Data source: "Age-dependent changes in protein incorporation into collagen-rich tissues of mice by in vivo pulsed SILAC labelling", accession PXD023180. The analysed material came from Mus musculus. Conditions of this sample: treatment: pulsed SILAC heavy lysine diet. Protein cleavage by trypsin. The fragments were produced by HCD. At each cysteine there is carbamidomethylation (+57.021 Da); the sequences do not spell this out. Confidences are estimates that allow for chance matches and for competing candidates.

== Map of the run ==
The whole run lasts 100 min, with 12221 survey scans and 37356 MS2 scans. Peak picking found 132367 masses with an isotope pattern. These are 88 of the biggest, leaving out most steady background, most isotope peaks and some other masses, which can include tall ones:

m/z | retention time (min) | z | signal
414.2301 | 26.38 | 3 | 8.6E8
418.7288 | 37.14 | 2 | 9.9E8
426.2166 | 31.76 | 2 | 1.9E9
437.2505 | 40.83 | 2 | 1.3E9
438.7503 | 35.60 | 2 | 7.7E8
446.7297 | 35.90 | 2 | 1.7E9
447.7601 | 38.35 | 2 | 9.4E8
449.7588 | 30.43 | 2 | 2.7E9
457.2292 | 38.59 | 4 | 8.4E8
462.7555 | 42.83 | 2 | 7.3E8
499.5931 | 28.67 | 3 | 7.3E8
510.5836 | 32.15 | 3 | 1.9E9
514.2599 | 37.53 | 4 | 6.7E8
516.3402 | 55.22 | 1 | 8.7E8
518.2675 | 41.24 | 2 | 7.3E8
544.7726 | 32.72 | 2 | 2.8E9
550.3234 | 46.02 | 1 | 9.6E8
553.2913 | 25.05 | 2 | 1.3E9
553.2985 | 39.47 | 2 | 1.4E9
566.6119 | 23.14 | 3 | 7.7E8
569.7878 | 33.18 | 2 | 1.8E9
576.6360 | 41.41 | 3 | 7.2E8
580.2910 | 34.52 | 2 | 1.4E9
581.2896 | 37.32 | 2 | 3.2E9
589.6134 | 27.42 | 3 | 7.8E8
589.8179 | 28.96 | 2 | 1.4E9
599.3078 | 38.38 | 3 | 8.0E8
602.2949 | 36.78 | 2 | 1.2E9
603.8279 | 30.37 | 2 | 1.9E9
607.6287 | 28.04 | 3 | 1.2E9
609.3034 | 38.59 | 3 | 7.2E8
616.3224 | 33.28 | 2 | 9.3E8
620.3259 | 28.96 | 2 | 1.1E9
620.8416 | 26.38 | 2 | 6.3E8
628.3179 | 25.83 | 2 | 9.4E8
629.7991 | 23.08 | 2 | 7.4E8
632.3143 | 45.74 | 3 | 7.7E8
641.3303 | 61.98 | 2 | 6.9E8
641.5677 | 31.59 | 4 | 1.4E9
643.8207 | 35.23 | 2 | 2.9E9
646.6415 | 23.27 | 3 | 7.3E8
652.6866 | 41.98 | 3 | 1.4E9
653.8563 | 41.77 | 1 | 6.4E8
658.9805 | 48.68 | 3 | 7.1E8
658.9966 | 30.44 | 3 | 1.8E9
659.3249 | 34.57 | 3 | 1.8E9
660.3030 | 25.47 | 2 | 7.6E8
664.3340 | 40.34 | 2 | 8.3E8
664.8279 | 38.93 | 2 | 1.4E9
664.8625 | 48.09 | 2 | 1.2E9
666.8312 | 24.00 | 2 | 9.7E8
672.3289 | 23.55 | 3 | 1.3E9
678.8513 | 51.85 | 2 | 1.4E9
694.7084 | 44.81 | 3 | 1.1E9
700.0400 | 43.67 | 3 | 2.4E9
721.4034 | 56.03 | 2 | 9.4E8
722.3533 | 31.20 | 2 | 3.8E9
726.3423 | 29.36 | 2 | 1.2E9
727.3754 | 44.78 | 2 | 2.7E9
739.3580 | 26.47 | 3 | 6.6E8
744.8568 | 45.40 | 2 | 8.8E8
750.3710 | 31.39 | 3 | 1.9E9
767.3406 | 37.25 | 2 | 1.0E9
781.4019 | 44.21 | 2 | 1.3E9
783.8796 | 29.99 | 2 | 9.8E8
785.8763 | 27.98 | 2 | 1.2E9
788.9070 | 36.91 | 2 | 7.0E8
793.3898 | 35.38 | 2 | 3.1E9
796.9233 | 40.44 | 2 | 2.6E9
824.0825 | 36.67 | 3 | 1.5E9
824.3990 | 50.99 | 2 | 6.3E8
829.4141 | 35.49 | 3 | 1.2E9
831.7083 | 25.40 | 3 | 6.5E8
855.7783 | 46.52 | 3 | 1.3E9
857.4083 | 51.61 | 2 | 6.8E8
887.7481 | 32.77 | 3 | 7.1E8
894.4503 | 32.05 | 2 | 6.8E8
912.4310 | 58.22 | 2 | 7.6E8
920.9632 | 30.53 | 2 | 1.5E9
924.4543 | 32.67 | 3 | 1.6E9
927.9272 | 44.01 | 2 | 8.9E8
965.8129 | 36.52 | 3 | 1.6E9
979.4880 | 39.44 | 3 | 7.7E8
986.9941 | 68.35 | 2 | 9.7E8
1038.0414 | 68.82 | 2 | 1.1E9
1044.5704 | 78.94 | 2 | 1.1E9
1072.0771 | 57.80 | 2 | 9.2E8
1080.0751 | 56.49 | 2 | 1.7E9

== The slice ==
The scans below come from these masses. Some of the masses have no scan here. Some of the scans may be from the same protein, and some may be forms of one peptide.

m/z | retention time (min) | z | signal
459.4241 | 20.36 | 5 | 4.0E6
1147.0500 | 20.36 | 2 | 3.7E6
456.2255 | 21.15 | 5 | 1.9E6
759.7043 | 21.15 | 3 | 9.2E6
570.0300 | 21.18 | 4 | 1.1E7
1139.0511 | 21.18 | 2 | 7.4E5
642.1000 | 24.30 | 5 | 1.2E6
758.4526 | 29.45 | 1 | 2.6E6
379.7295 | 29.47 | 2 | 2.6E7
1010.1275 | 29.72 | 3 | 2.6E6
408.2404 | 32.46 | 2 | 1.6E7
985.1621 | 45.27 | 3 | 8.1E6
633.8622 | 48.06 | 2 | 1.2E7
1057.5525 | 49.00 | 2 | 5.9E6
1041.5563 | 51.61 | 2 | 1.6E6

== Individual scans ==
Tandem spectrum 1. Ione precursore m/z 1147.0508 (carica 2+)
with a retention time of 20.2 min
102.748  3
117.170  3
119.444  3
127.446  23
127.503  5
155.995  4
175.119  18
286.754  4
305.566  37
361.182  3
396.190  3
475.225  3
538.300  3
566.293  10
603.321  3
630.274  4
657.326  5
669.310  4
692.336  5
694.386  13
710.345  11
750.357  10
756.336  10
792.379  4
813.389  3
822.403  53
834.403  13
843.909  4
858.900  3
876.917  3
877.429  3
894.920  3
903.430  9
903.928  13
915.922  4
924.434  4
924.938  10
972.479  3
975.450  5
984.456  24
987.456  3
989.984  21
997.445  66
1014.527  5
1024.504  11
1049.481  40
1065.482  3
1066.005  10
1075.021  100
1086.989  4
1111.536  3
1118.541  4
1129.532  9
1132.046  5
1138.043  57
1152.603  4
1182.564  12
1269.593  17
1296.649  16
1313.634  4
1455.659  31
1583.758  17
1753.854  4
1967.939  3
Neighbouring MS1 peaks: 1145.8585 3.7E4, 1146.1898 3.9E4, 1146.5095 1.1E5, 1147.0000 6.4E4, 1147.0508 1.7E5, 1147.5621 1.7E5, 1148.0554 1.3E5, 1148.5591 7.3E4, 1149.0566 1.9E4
Top candidate: GSP[+15.9949]GPQGIKGESGKP[+15.9949]GASGHNGER (prob. 0.70)
Source protein: Collagen alpha-1(III) chain (Col3a1, P08121), if the peptide is right
Fragment assignments: y1 at 175.119; y3 at 361.182; y4 at 475.225; y6 at 669.310; y7 at 756.336; y10 at 997.445; y12 at 1182.564; y13 at 1269.593; y15 at 1455.659; y16 at 1583.758; y16^2 at 792.379; y18 at 1753.854; y18^2 at 877.429; y20^2 at 989.984; y22^2 at 1075.021; y23^2 at 1118.541; b8 at 710.345; b11 at 1024.504; b12 at 1111.536; b14 at 1296.649; y22-18^2 at 1066.005; b8-18 at 692.336; prec-18^2 at 1138.043; internal P[+15.9949]GPQ at 396.190; internal P[+15.9949]GPQGI at 566.293

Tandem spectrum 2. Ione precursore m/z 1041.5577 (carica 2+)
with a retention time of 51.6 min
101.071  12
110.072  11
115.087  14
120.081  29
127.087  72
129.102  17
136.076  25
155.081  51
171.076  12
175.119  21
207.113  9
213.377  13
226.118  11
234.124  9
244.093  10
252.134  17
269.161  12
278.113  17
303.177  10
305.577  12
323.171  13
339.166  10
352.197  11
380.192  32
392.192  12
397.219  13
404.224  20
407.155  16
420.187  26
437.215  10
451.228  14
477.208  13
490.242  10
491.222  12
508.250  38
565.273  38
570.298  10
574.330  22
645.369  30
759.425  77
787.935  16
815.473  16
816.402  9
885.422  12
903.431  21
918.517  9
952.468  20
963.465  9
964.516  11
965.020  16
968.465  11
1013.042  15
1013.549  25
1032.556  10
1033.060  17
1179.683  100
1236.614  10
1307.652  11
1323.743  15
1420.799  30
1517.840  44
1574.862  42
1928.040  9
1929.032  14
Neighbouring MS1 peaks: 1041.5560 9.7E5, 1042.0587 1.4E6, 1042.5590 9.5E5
Top candidate: GPPGAQGPPGSPGPLGIAGLTGAR (prob. 0.99)
Source protein: Collagen alpha-1(III) chain (Col3a1, P08121)
Fragment assignments: y1 at 175.119; y3 at 303.177; y4 at 404.224; y6 at 574.330; y7 at 645.369; y9 at 815.473; y13 at 1179.683; y15 at 1323.743; y16 at 1420.799; y17 at 1517.840; y17^2 at 759.425; y18 at 1574.862; y18^2 at 787.935; y22 at 1928.040; y22^2 at 964.516; y23^2 at 1013.042; b2 at 155.081; b3 at 252.134; b5 at 380.192; b6 at 508.250; b7 at 565.273; b10 at 816.402; b11 at 903.431; b3-18 at 234.124; b6-18 at 490.242; b6-17 at 491.222; b11-18 at 885.422; a2 at 127.087; a5 at 352.197; prec-18^2 at 1032.556; internal PGA at 226.118; internal PPGA at 323.171; internal PPGS at 339.166; internal PPGAQ at 451.228; Q immonium at 101.071; y22^2 isotope at 965.020; y23^2 isotope at 1013.549; prec-18^2 isotope at 1033.060; y22 isotope at 1929.032

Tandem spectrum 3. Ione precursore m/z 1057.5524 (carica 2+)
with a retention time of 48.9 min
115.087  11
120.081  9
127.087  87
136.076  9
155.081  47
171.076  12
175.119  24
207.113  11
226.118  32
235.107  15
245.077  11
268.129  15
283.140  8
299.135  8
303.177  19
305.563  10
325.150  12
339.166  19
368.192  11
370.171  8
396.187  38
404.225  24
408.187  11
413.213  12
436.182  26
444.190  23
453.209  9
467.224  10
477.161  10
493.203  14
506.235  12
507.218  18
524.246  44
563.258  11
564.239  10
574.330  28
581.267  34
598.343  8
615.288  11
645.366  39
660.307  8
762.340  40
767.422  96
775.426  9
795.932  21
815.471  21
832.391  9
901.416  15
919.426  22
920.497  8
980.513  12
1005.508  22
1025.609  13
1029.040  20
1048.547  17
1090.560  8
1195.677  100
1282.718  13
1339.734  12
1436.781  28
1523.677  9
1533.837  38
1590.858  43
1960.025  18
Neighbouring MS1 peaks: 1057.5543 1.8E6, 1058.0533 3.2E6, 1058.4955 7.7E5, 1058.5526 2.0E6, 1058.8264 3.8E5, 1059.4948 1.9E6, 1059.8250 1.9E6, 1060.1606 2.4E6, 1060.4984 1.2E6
Against scan 2, the neutral mass is about 31.99 Da heavier. Shared peaks include scan 2's b2, y1, y3, y4, y6, y7 and y9. Shifted by that mass, divided by the ion's charge: scan 2's y22 to 1960.025, y22^2 to 980.513, y23^2 to 1029.040.
Top candidate: GPP[+15.9949]GAQGPPGSP[+15.9949]GPLGIAGLTGAR (prob. 0.75)
Source protein: Collagen alpha-1(III) chain (Col3a1, P08121), if the peptide is right
Fragment assignments: y1 at 175.119; y3 at 303.177; y4 at 404.225; y6 at 574.330; y7 at 645.366; y9 at 815.471; y11 at 1025.609; y13 at 1195.677; y13^2 at 598.343; y14 at 1282.718; y15 at 1339.734; y16 at 1436.781; y17 at 1533.837; y17^2 at 767.422; y18 at 1590.858; y18^2 at 795.932; y22 at 1960.025; y22^2 at 980.513; y23^2 at 1029.040; b2 at 155.081; b3 at 268.129; b4 at 325.150; b5 at 396.187; b6 at 524.246; b7 at 581.267; b10 at 832.391; b11 at 919.426; b6-18 at 506.235; b6-17 at 507.218; b7-18 at 563.258; b7-17 at 564.239; b8-18 at 660.307; b11-18 at 901.416; a2 at 127.087; a5 at 368.192; prec-18^2 at 1048.547; internal P[+15.9949]G at 171.076; internal QGP at 283.140; internal PP[+15.9949]GA at 339.166; internal P[+15.9949]GAQ at 370.171; internal PP[+15.9949]GAQ at 467.224

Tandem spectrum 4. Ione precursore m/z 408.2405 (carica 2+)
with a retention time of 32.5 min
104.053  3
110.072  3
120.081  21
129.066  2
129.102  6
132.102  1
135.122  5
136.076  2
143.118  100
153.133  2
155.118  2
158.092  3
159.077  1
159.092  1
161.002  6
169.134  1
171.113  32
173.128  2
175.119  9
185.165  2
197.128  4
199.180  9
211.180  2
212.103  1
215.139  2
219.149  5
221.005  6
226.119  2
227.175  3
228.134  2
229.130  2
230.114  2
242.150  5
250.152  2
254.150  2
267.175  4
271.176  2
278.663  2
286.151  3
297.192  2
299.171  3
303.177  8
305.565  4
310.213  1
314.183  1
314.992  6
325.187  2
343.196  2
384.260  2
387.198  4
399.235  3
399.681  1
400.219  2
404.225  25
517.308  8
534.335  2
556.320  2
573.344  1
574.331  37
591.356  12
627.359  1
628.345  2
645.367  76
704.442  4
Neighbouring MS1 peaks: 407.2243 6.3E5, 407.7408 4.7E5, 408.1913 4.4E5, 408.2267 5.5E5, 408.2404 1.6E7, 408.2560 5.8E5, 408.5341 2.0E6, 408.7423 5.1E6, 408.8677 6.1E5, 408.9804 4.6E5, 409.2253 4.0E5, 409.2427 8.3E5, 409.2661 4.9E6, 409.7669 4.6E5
Compared with scan 2, this peptide measures about 1266.63 Da lighter. Recurring here: that scan's y1, y3, y4, y6 and y7.
Top candidate: GIAGLTGAR (prob. 0.99)
Source protein: Collagen alpha-1(III) chain (Col3a1, P08121)
Fragment assignments: y1 at 175.119; y3 at 303.177; y4 at 404.225; y5 at 517.308; y6 at 574.331; y7 at 645.367; b2 at 171.113; b3 at 242.150; b4 at 299.171; y1-17 at 158.092; y2-17 at 229.130; y3-17 at 286.151; y4-17 at 387.198; y5-18^2 at 250.152; y6-18 at 556.320; y6-18^2 at 278.663; y7-18 at 627.359; y7-17 at 628.345; y7-18^2 at 314.183; a2 at 143.118; a4 at 271.176; prec-18^2 at 399.235; internal AG at 129.066; internal TG at 159.077; internal LT-18 at 197.128; internal TGA-18 at 212.103; internal LT at 215.139; internal TGA at 230.114; internal AGLT at 343.196

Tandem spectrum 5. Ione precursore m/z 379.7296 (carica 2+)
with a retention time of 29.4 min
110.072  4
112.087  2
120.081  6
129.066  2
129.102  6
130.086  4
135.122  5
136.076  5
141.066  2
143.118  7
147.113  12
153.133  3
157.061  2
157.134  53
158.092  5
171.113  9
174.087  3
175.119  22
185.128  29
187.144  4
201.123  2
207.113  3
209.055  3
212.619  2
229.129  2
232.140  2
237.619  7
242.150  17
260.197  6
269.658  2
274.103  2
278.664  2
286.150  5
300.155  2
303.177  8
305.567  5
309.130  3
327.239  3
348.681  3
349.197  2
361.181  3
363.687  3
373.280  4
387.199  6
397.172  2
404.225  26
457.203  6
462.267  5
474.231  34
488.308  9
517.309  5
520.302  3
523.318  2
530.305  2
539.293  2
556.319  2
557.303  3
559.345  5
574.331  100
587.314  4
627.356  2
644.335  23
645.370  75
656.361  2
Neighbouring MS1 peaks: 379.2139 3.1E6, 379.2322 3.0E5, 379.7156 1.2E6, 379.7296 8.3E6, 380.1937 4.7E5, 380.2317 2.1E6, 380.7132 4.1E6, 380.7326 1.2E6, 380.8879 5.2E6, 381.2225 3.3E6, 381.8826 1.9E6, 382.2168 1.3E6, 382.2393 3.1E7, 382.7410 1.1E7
Against scan 4, the neutral mass is about 57.02 Da lighter. The peaks in common include that scan's y1, y3, y4, y5, y6 and y7. Shifted by that mass: scan 4's b3 to 185.128 (b2 here), b4 to 242.150 (b3 here).
Top candidate: IAGLTGAR (prob. 0.99)
Source protein: Collagen alpha-1(III) chain (Col3a1, P08121)
Fragment assignments: y1 at 175.119; y3 at 303.177; y4 at 404.225; y5 at 517.309; y6 at 574.331; y7 at 645.370; b2 at 185.128; b3 at 242.150; y1-17 at 158.092; y2-17 at 229.129; y3-17 at 286.150; y4-17 at 387.199; y6-18 at 556.319; y6-17 at 557.303; y6-18^2 at 278.664; y7-18 at 627.356; a2 at 157.134; internal AG at 129.066; internal GL-28 at 143.118; internal GL at 171.113; R-17 immonium at 112.087

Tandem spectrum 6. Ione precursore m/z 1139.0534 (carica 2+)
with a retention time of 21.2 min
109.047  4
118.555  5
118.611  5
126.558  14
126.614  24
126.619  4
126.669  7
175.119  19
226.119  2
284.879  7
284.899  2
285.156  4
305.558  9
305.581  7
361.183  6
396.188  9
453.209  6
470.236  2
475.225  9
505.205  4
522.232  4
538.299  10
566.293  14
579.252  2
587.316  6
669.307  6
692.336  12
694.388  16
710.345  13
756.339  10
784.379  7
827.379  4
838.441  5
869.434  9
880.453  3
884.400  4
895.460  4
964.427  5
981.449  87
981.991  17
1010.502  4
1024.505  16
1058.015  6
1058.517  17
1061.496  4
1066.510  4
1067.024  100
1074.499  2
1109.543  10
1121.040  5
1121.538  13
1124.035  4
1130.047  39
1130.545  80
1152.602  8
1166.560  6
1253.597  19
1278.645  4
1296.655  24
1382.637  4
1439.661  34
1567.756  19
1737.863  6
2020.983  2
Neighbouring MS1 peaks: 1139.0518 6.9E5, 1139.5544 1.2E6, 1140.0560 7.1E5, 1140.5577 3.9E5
Top candidate: GSP[+15.9949]GPQGIKGESGKPGASGHNGER (prob. 0.90)
Source protein: Collagen alpha-1(III) chain (Col3a1, P08121)
Fragment assignments: y1 at 175.119; y3 at 361.183; y4 at 475.225; y6 at 669.307; y7 at 756.339; y8 at 827.379; y9 at 884.400; y10 at 981.449; y11 at 1109.543; y12 at 1166.560; y13 at 1253.597; y14 at 1382.637; y15 at 1439.661; y16 at 1567.756; y16^2 at 784.379; y18 at 1737.863; y18^2 at 869.434; y20^2 at 981.991; y21^2 at 1010.502; y22^2 at 1067.024; b8 at 710.345; b9 at 838.441; b10 at 895.460; b11 at 1024.505; b14 at 1296.655; y10-17 at 964.427; y22-18^2 at 1058.015; y22-17^2 at 1058.517; b6-18 at 522.232; b7-18 at 579.252; b8-18 at 692.336; b14-18 at 1278.645; prec-18^2 at 1130.047; prec-17^2 at 1130.545; internal PQ at 226.119; internal P[+15.9949]GPQ at 396.188; internal P[+15.9949]GPQG at 453.209; internal P[+15.9949]GPQGI at 566.293

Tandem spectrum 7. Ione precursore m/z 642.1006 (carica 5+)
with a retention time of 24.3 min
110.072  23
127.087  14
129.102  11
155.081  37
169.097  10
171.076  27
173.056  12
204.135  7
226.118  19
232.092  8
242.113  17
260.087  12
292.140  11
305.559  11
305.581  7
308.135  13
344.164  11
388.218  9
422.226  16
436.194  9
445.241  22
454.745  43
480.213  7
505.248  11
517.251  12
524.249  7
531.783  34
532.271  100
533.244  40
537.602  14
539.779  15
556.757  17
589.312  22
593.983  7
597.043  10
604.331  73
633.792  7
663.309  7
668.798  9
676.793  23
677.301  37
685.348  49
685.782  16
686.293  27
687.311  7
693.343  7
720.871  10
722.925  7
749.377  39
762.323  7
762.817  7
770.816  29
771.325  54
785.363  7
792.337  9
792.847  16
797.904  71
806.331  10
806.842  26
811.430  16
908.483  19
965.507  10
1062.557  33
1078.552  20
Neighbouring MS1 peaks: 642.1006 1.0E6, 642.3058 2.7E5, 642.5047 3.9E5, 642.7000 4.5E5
Top candidate: DGSPGGKGDRGENGSP[+15.9949]GAPGAP[+15.9949]GHPGPP[+15.9949]GPVGPSGK (prob. 0.15); alternatively DGSPGGKGDRGENGSP[+15.9949]GAPGAPGHP[+15.9949]GPP[+15.9949]GPVGPSGK (prob. 0.15)
Source protein: Collagen alpha-1(III) chain (Col3a1, P08121), if the peptide is right
Fragment assignments, assuming the first: y2 at 204.135; y4 at 388.218; y5 at 445.241; y9 at 811.430; y10 at 908.483; y10^2 at 454.745; y11 at 965.507; y12 at 1062.557; y12^2 at 531.783; y15^2 at 685.348; y16^2 at 720.871; y17^2 at 749.377; y18^2 at 797.904; y18^3 at 532.271; b2 at 173.056; b3 at 260.087; b9 at 771.325; b15^2 at 686.293; b18^2 at 806.842; y1-18 at 129.102; b17-18^2 at 762.323; b17-17^2 at 762.817; a3 at 232.092; internal PG-28 at 127.087; internal PG at 155.081; internal AP at 169.097; internal P[+15.9949]G at 171.076; internal GAP at 226.118; internal GSP at 242.113; internal GHP at 292.140; internal P[+15.9949]GH at 308.135; internal PGAP[+15.9949]GH at 533.244; H immonium at 110.072

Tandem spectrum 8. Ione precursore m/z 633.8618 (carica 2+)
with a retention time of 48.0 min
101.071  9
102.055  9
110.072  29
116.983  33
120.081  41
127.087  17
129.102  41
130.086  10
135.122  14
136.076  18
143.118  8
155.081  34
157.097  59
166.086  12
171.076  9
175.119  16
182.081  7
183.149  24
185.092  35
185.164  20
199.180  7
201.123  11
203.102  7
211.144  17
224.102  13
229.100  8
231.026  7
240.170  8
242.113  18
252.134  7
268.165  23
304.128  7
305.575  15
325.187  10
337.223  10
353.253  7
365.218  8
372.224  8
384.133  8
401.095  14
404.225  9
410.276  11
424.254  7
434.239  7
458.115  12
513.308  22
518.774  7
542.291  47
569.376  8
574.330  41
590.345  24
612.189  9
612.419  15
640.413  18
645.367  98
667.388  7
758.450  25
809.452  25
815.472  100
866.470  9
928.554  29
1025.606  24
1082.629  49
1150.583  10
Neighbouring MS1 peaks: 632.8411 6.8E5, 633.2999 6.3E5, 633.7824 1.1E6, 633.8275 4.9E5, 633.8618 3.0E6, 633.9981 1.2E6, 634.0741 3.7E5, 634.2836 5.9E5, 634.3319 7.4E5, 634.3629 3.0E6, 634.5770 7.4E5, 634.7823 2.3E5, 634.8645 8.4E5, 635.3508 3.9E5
Compared with scan 4, the neutral mass is about 451.24 Da heavier. Shared peaks include that scan's y1, y4, y6 and y7.
Top candidate: SPGPLGIAGLTGAR (prob. 0.99)
Source protein: Collagen alpha-1(III) chain (Col3a1, P08121)
Fragment assignments: y1 at 175.119; y4 at 404.225; y6 at 574.330; y7 at 645.367; y8 at 758.450; y9 at 815.472; y10 at 928.554; y11 at 1025.606; y11^2 at 513.308; y12 at 1082.629; y13^2 at 590.345; b2 at 185.092; b3 at 242.113; b3-18 at 224.102; b5-18 at 434.239; a2 at 157.097; internal PG-28 at 127.087; internal PG at 155.081; internal PL-28 at 183.149; internal PL at 211.144; internal PGP at 252.134; internal GPL at 268.165; internal GPLG at 325.187; internal PGPL at 365.218

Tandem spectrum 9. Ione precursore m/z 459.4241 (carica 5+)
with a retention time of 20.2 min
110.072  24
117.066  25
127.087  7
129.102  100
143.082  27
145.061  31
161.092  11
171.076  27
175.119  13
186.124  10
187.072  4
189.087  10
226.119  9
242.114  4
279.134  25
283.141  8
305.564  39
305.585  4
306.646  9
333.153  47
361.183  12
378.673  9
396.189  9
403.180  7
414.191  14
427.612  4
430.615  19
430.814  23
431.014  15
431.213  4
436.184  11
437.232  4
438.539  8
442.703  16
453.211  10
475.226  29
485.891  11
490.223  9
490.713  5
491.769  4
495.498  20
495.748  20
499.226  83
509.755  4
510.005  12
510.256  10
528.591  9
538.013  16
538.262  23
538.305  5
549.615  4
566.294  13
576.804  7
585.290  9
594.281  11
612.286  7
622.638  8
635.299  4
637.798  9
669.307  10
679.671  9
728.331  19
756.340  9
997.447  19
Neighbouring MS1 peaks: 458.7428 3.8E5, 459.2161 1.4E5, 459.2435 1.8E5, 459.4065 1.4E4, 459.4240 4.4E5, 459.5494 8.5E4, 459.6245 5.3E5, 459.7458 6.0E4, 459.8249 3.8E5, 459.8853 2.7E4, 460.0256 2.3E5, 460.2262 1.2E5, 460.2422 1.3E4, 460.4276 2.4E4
Relative to scan 6, the neutral mass is about 15.99 Da heavier. Shared peaks include that scan's y1, y3, y4, y6 and y7. Shifted by that mass: that scan's y10 to 997.447.
Top candidate: GSP[+15.9949]GPQGIKGESGKP[+15.9949]GASGHNGER (prob. 0.70)
Source protein: Collagen alpha-1(III) chain (Col3a1, P08121), if the peptide is right
Fragment assignments: y1 at 175.119; y3 at 361.183; y4 at 475.226; y5 at 612.286; y5^2 at 306.646; y6 at 669.307; y7 at 756.340; y7^2 at 378.673; y8^2 at 414.191; y9^2 at 442.703; y10 at 997.447; y10^2 at 499.226; y10^3 at 333.153; y13^2 at 635.299; y15^2 at 728.331; y15^3 at 485.891; y16^3 at 528.591; y18^3 at 585.290; y22^5 at 430.615; b2 at 145.061; y5-18 at 594.281; y10-18^2 at 490.223; y10-17^2 at 490.713; a2 at 117.066; internal P[+15.9949]G-28 at 143.082; internal P[+15.9949]G at 171.076; internal KG at 186.124; internal GE at 187.072; internal PQ at 226.119; internal P[+15.9949]GA at 242.114; internal GPQ at 283.141; internal P[+15.9949]GPQ at 396.189; internal P[+15.9949]GPQG at 453.211; internal P[+15.9949]GPQGI at 566.294; H immonium at 110.072; y22^5 isotope at 430.814; y22^5 2nd isotope at 431.014; y22^5 3rd isotope at 431.213

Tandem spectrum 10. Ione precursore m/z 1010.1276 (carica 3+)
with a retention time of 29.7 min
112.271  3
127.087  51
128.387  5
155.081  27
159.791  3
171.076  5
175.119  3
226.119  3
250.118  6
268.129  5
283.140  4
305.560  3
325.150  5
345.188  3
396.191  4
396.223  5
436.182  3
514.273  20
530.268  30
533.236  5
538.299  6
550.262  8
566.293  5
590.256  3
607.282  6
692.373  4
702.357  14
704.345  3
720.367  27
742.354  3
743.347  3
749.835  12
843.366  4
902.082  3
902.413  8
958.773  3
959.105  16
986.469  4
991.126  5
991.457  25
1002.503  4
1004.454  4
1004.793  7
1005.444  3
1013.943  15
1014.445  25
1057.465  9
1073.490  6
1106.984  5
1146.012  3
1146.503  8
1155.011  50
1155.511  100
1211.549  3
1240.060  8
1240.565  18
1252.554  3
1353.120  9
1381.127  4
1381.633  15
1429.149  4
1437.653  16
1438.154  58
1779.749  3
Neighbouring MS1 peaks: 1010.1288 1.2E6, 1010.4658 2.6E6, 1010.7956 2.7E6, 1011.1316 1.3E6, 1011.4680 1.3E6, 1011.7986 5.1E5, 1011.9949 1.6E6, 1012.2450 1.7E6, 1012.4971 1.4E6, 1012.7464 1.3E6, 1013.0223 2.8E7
Top candidate: GPP[+15.9949]GPQGLPGQP[+15.9949]GTAGEP[+15.9949]GRDGNPGSDGQP[+15.9949]GR (prob. 0.35)
Source protein: Collagen alpha-1(III) chain (Col3a1, P08121), if the peptide is right
Fragment assignments: y1 at 175.119; y3 at 345.188; y5 at 530.268; y11 at 1057.465; y15^2 at 749.835; y21^2 at 1013.943; y24^2 at 1155.011; y25^2 at 1211.549; y26^2 at 1240.060; y29^2 at 1381.127; y30^2 at 1437.653; y30^3 at 958.773; y31^3 at 991.126; b2 at 155.081; b3 at 268.129; b4 at 325.150; b6 at 550.262; b7 at 607.282; b8 at 720.367; b11 at 1002.503; b21^2 at 986.469; y24-18^2 at 1146.012; y24-17^2 at 1146.503; y30-17^2 at 1429.149; b3-18 at 250.118; b6-17 at 533.236; b7-17 at 590.256; b8-18 at 702.357; a2 at 127.087; a8 at 692.373; prec-17^3 at 1004.454; internal P[+15.9949]G at 171.076; internal PQ at 226.119; internal GPQ at 283.140; internal PQGL at 396.223; internal P[+15.9949]GPQGL at 566.293; prec-17^3 isotope at 1004.793; y21^2 isotope at 1014.445; y24^2 isotope at 1155.511; y26^2 isotope at 1240.565

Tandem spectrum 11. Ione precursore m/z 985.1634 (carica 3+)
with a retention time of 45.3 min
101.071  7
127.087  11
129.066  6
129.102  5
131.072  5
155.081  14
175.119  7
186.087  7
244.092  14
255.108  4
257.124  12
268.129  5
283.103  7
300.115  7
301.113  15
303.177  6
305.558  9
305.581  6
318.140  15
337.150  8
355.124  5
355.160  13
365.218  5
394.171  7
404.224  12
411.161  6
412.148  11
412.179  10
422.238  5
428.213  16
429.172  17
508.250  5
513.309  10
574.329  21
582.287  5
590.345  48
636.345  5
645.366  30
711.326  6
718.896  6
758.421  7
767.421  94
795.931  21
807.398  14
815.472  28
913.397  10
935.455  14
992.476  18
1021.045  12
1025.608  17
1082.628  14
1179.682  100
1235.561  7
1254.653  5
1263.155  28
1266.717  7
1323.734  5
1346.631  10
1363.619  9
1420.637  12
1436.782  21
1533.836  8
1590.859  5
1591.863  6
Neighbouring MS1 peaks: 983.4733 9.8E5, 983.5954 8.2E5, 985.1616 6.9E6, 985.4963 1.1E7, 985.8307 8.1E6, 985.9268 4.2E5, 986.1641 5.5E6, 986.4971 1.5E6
Relative to scan 2, this peptide measures about 871.37 Da heavier. Shared peaks include that scan's y1, y3, y4, y6, y7, y9, y13 and y15.
Top candidate: GDAGQP[+15.9949]GEKGPPGAQGPP[+15.9949]GSPGPLGIAGLTGAR (prob. 0.70)
Source protein: Collagen alpha-1(III) chain (Col3a1, P08121), if the peptide is right
Fragment assignments: y1 at 175.119; y3 at 303.177; y4 at 404.224; y6 at 574.329; y7 at 645.366; y9 at 815.472; y11 at 1025.608; y11^2 at 513.309; y12 at 1082.628; y13 at 1179.682; y13^2 at 590.345; y14 at 1266.717; y15 at 1323.734; y16 at 1436.782; y16^2 at 718.896; y17 at 1533.836; y17^2 at 767.421; y18 at 1590.859; y18^2 at 795.931; y23^2 at 1021.045; y28^2 at 1263.155; b3 at 244.092; b4 at 301.113; b5 at 429.172; b10 at 913.397; b14 at 1235.561; b15 at 1363.619; b16 at 1420.637; y17-18^2 at 758.421; y28-17^2 at 1254.653; b4-18 at 283.103; b5-18 at 411.161; b5-17 at 412.148; internal GP-28 at 127.087; internal AG at 129.066; internal GP at 155.081; internal GQ at 186.087; internal AGQ at 257.124; internal GPP[+15.9949] at 268.129; internal PP[+15.9949]GS at 355.160; internal PGPL at 365.218; internal P[+15.9949]GSPG at 412.179; internal PGPLG at 422.238; internal P[+15.9949]GEK at 428.213; internal PPGAQG at 508.250; internal P[+15.9949]GEKGP at 582.287; Q immonium at 101.071; y18 isotope at 1591.863

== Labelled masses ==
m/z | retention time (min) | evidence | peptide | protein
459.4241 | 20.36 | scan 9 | GSP[+15.9949]GPQGIKGESGKP[+15.9949]GASGHNGER (uncertain) | Col3a1, if the peptide is right
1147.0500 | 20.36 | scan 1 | GSP[+15.9949]GPQGIKGESGKP[+15.9949]GASGHNGER (uncertain) | Col3a1, if the peptide is right
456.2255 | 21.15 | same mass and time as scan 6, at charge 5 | GSP[+15.9949]GPQGIKGESGKPGASGHNGER | Col3a1
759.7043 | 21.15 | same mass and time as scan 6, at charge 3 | GSP[+15.9949]GPQGIKGESGKPGASGHNGER | Col3a1
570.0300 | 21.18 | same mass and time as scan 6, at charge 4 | GSP[+15.9949]GPQGIKGESGKPGASGHNGER | Col3a1
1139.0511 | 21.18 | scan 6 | GSP[+15.9949]GPQGIKGESGKPGASGHNGER | Col3a1
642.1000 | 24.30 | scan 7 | DGSPGGKGDRGENGSP[+15.9949]GAPGAP[+15.9949]GHPGPP[+15.9949]GPVGPSGK (only a guess) | Col3a1, if the peptide is right
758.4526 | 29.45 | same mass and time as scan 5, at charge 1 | IAGLTGAR | Col3a1
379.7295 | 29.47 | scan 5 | IAGLTGAR | Col3a1
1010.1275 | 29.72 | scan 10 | GPP[+15.9949]GPQGLPGQP[+15.9949]GTAGEP[+15.9949]GRDGNPGSDGQP[+15.9949]GR (only a guess) | Col3a1, if the peptide is right
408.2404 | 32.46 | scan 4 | GIAGLTGAR | Col3a1
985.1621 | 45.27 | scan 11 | GDAGQP[+15.9949]GEKGPPGAQGPP[+15.9949]GSPGPLGIAGLTGAR (uncertain) | Col3a1, if the peptide is right
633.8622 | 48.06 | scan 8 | SPGPLGIAGLTGAR | Col3a1
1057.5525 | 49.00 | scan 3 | GPP[+15.9949]GAQGPPGSP[+15.9949]GPLGIAGLTGAR (uncertain) | Col3a1, if the peptide is right
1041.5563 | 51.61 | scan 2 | GPPGAQGPPGSPGPLGIAGLTGAR | Col3a1

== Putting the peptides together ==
- Scans 2, 4, 5, 6 and 8: 5 peptides of Collagen alpha-1(III) chain (Col3a1, P08121). These scans cover residues 932-955 and 968-991 of its 1464 residues. Scans 1, 3, 7, 9, 10 and 11 may belong here too.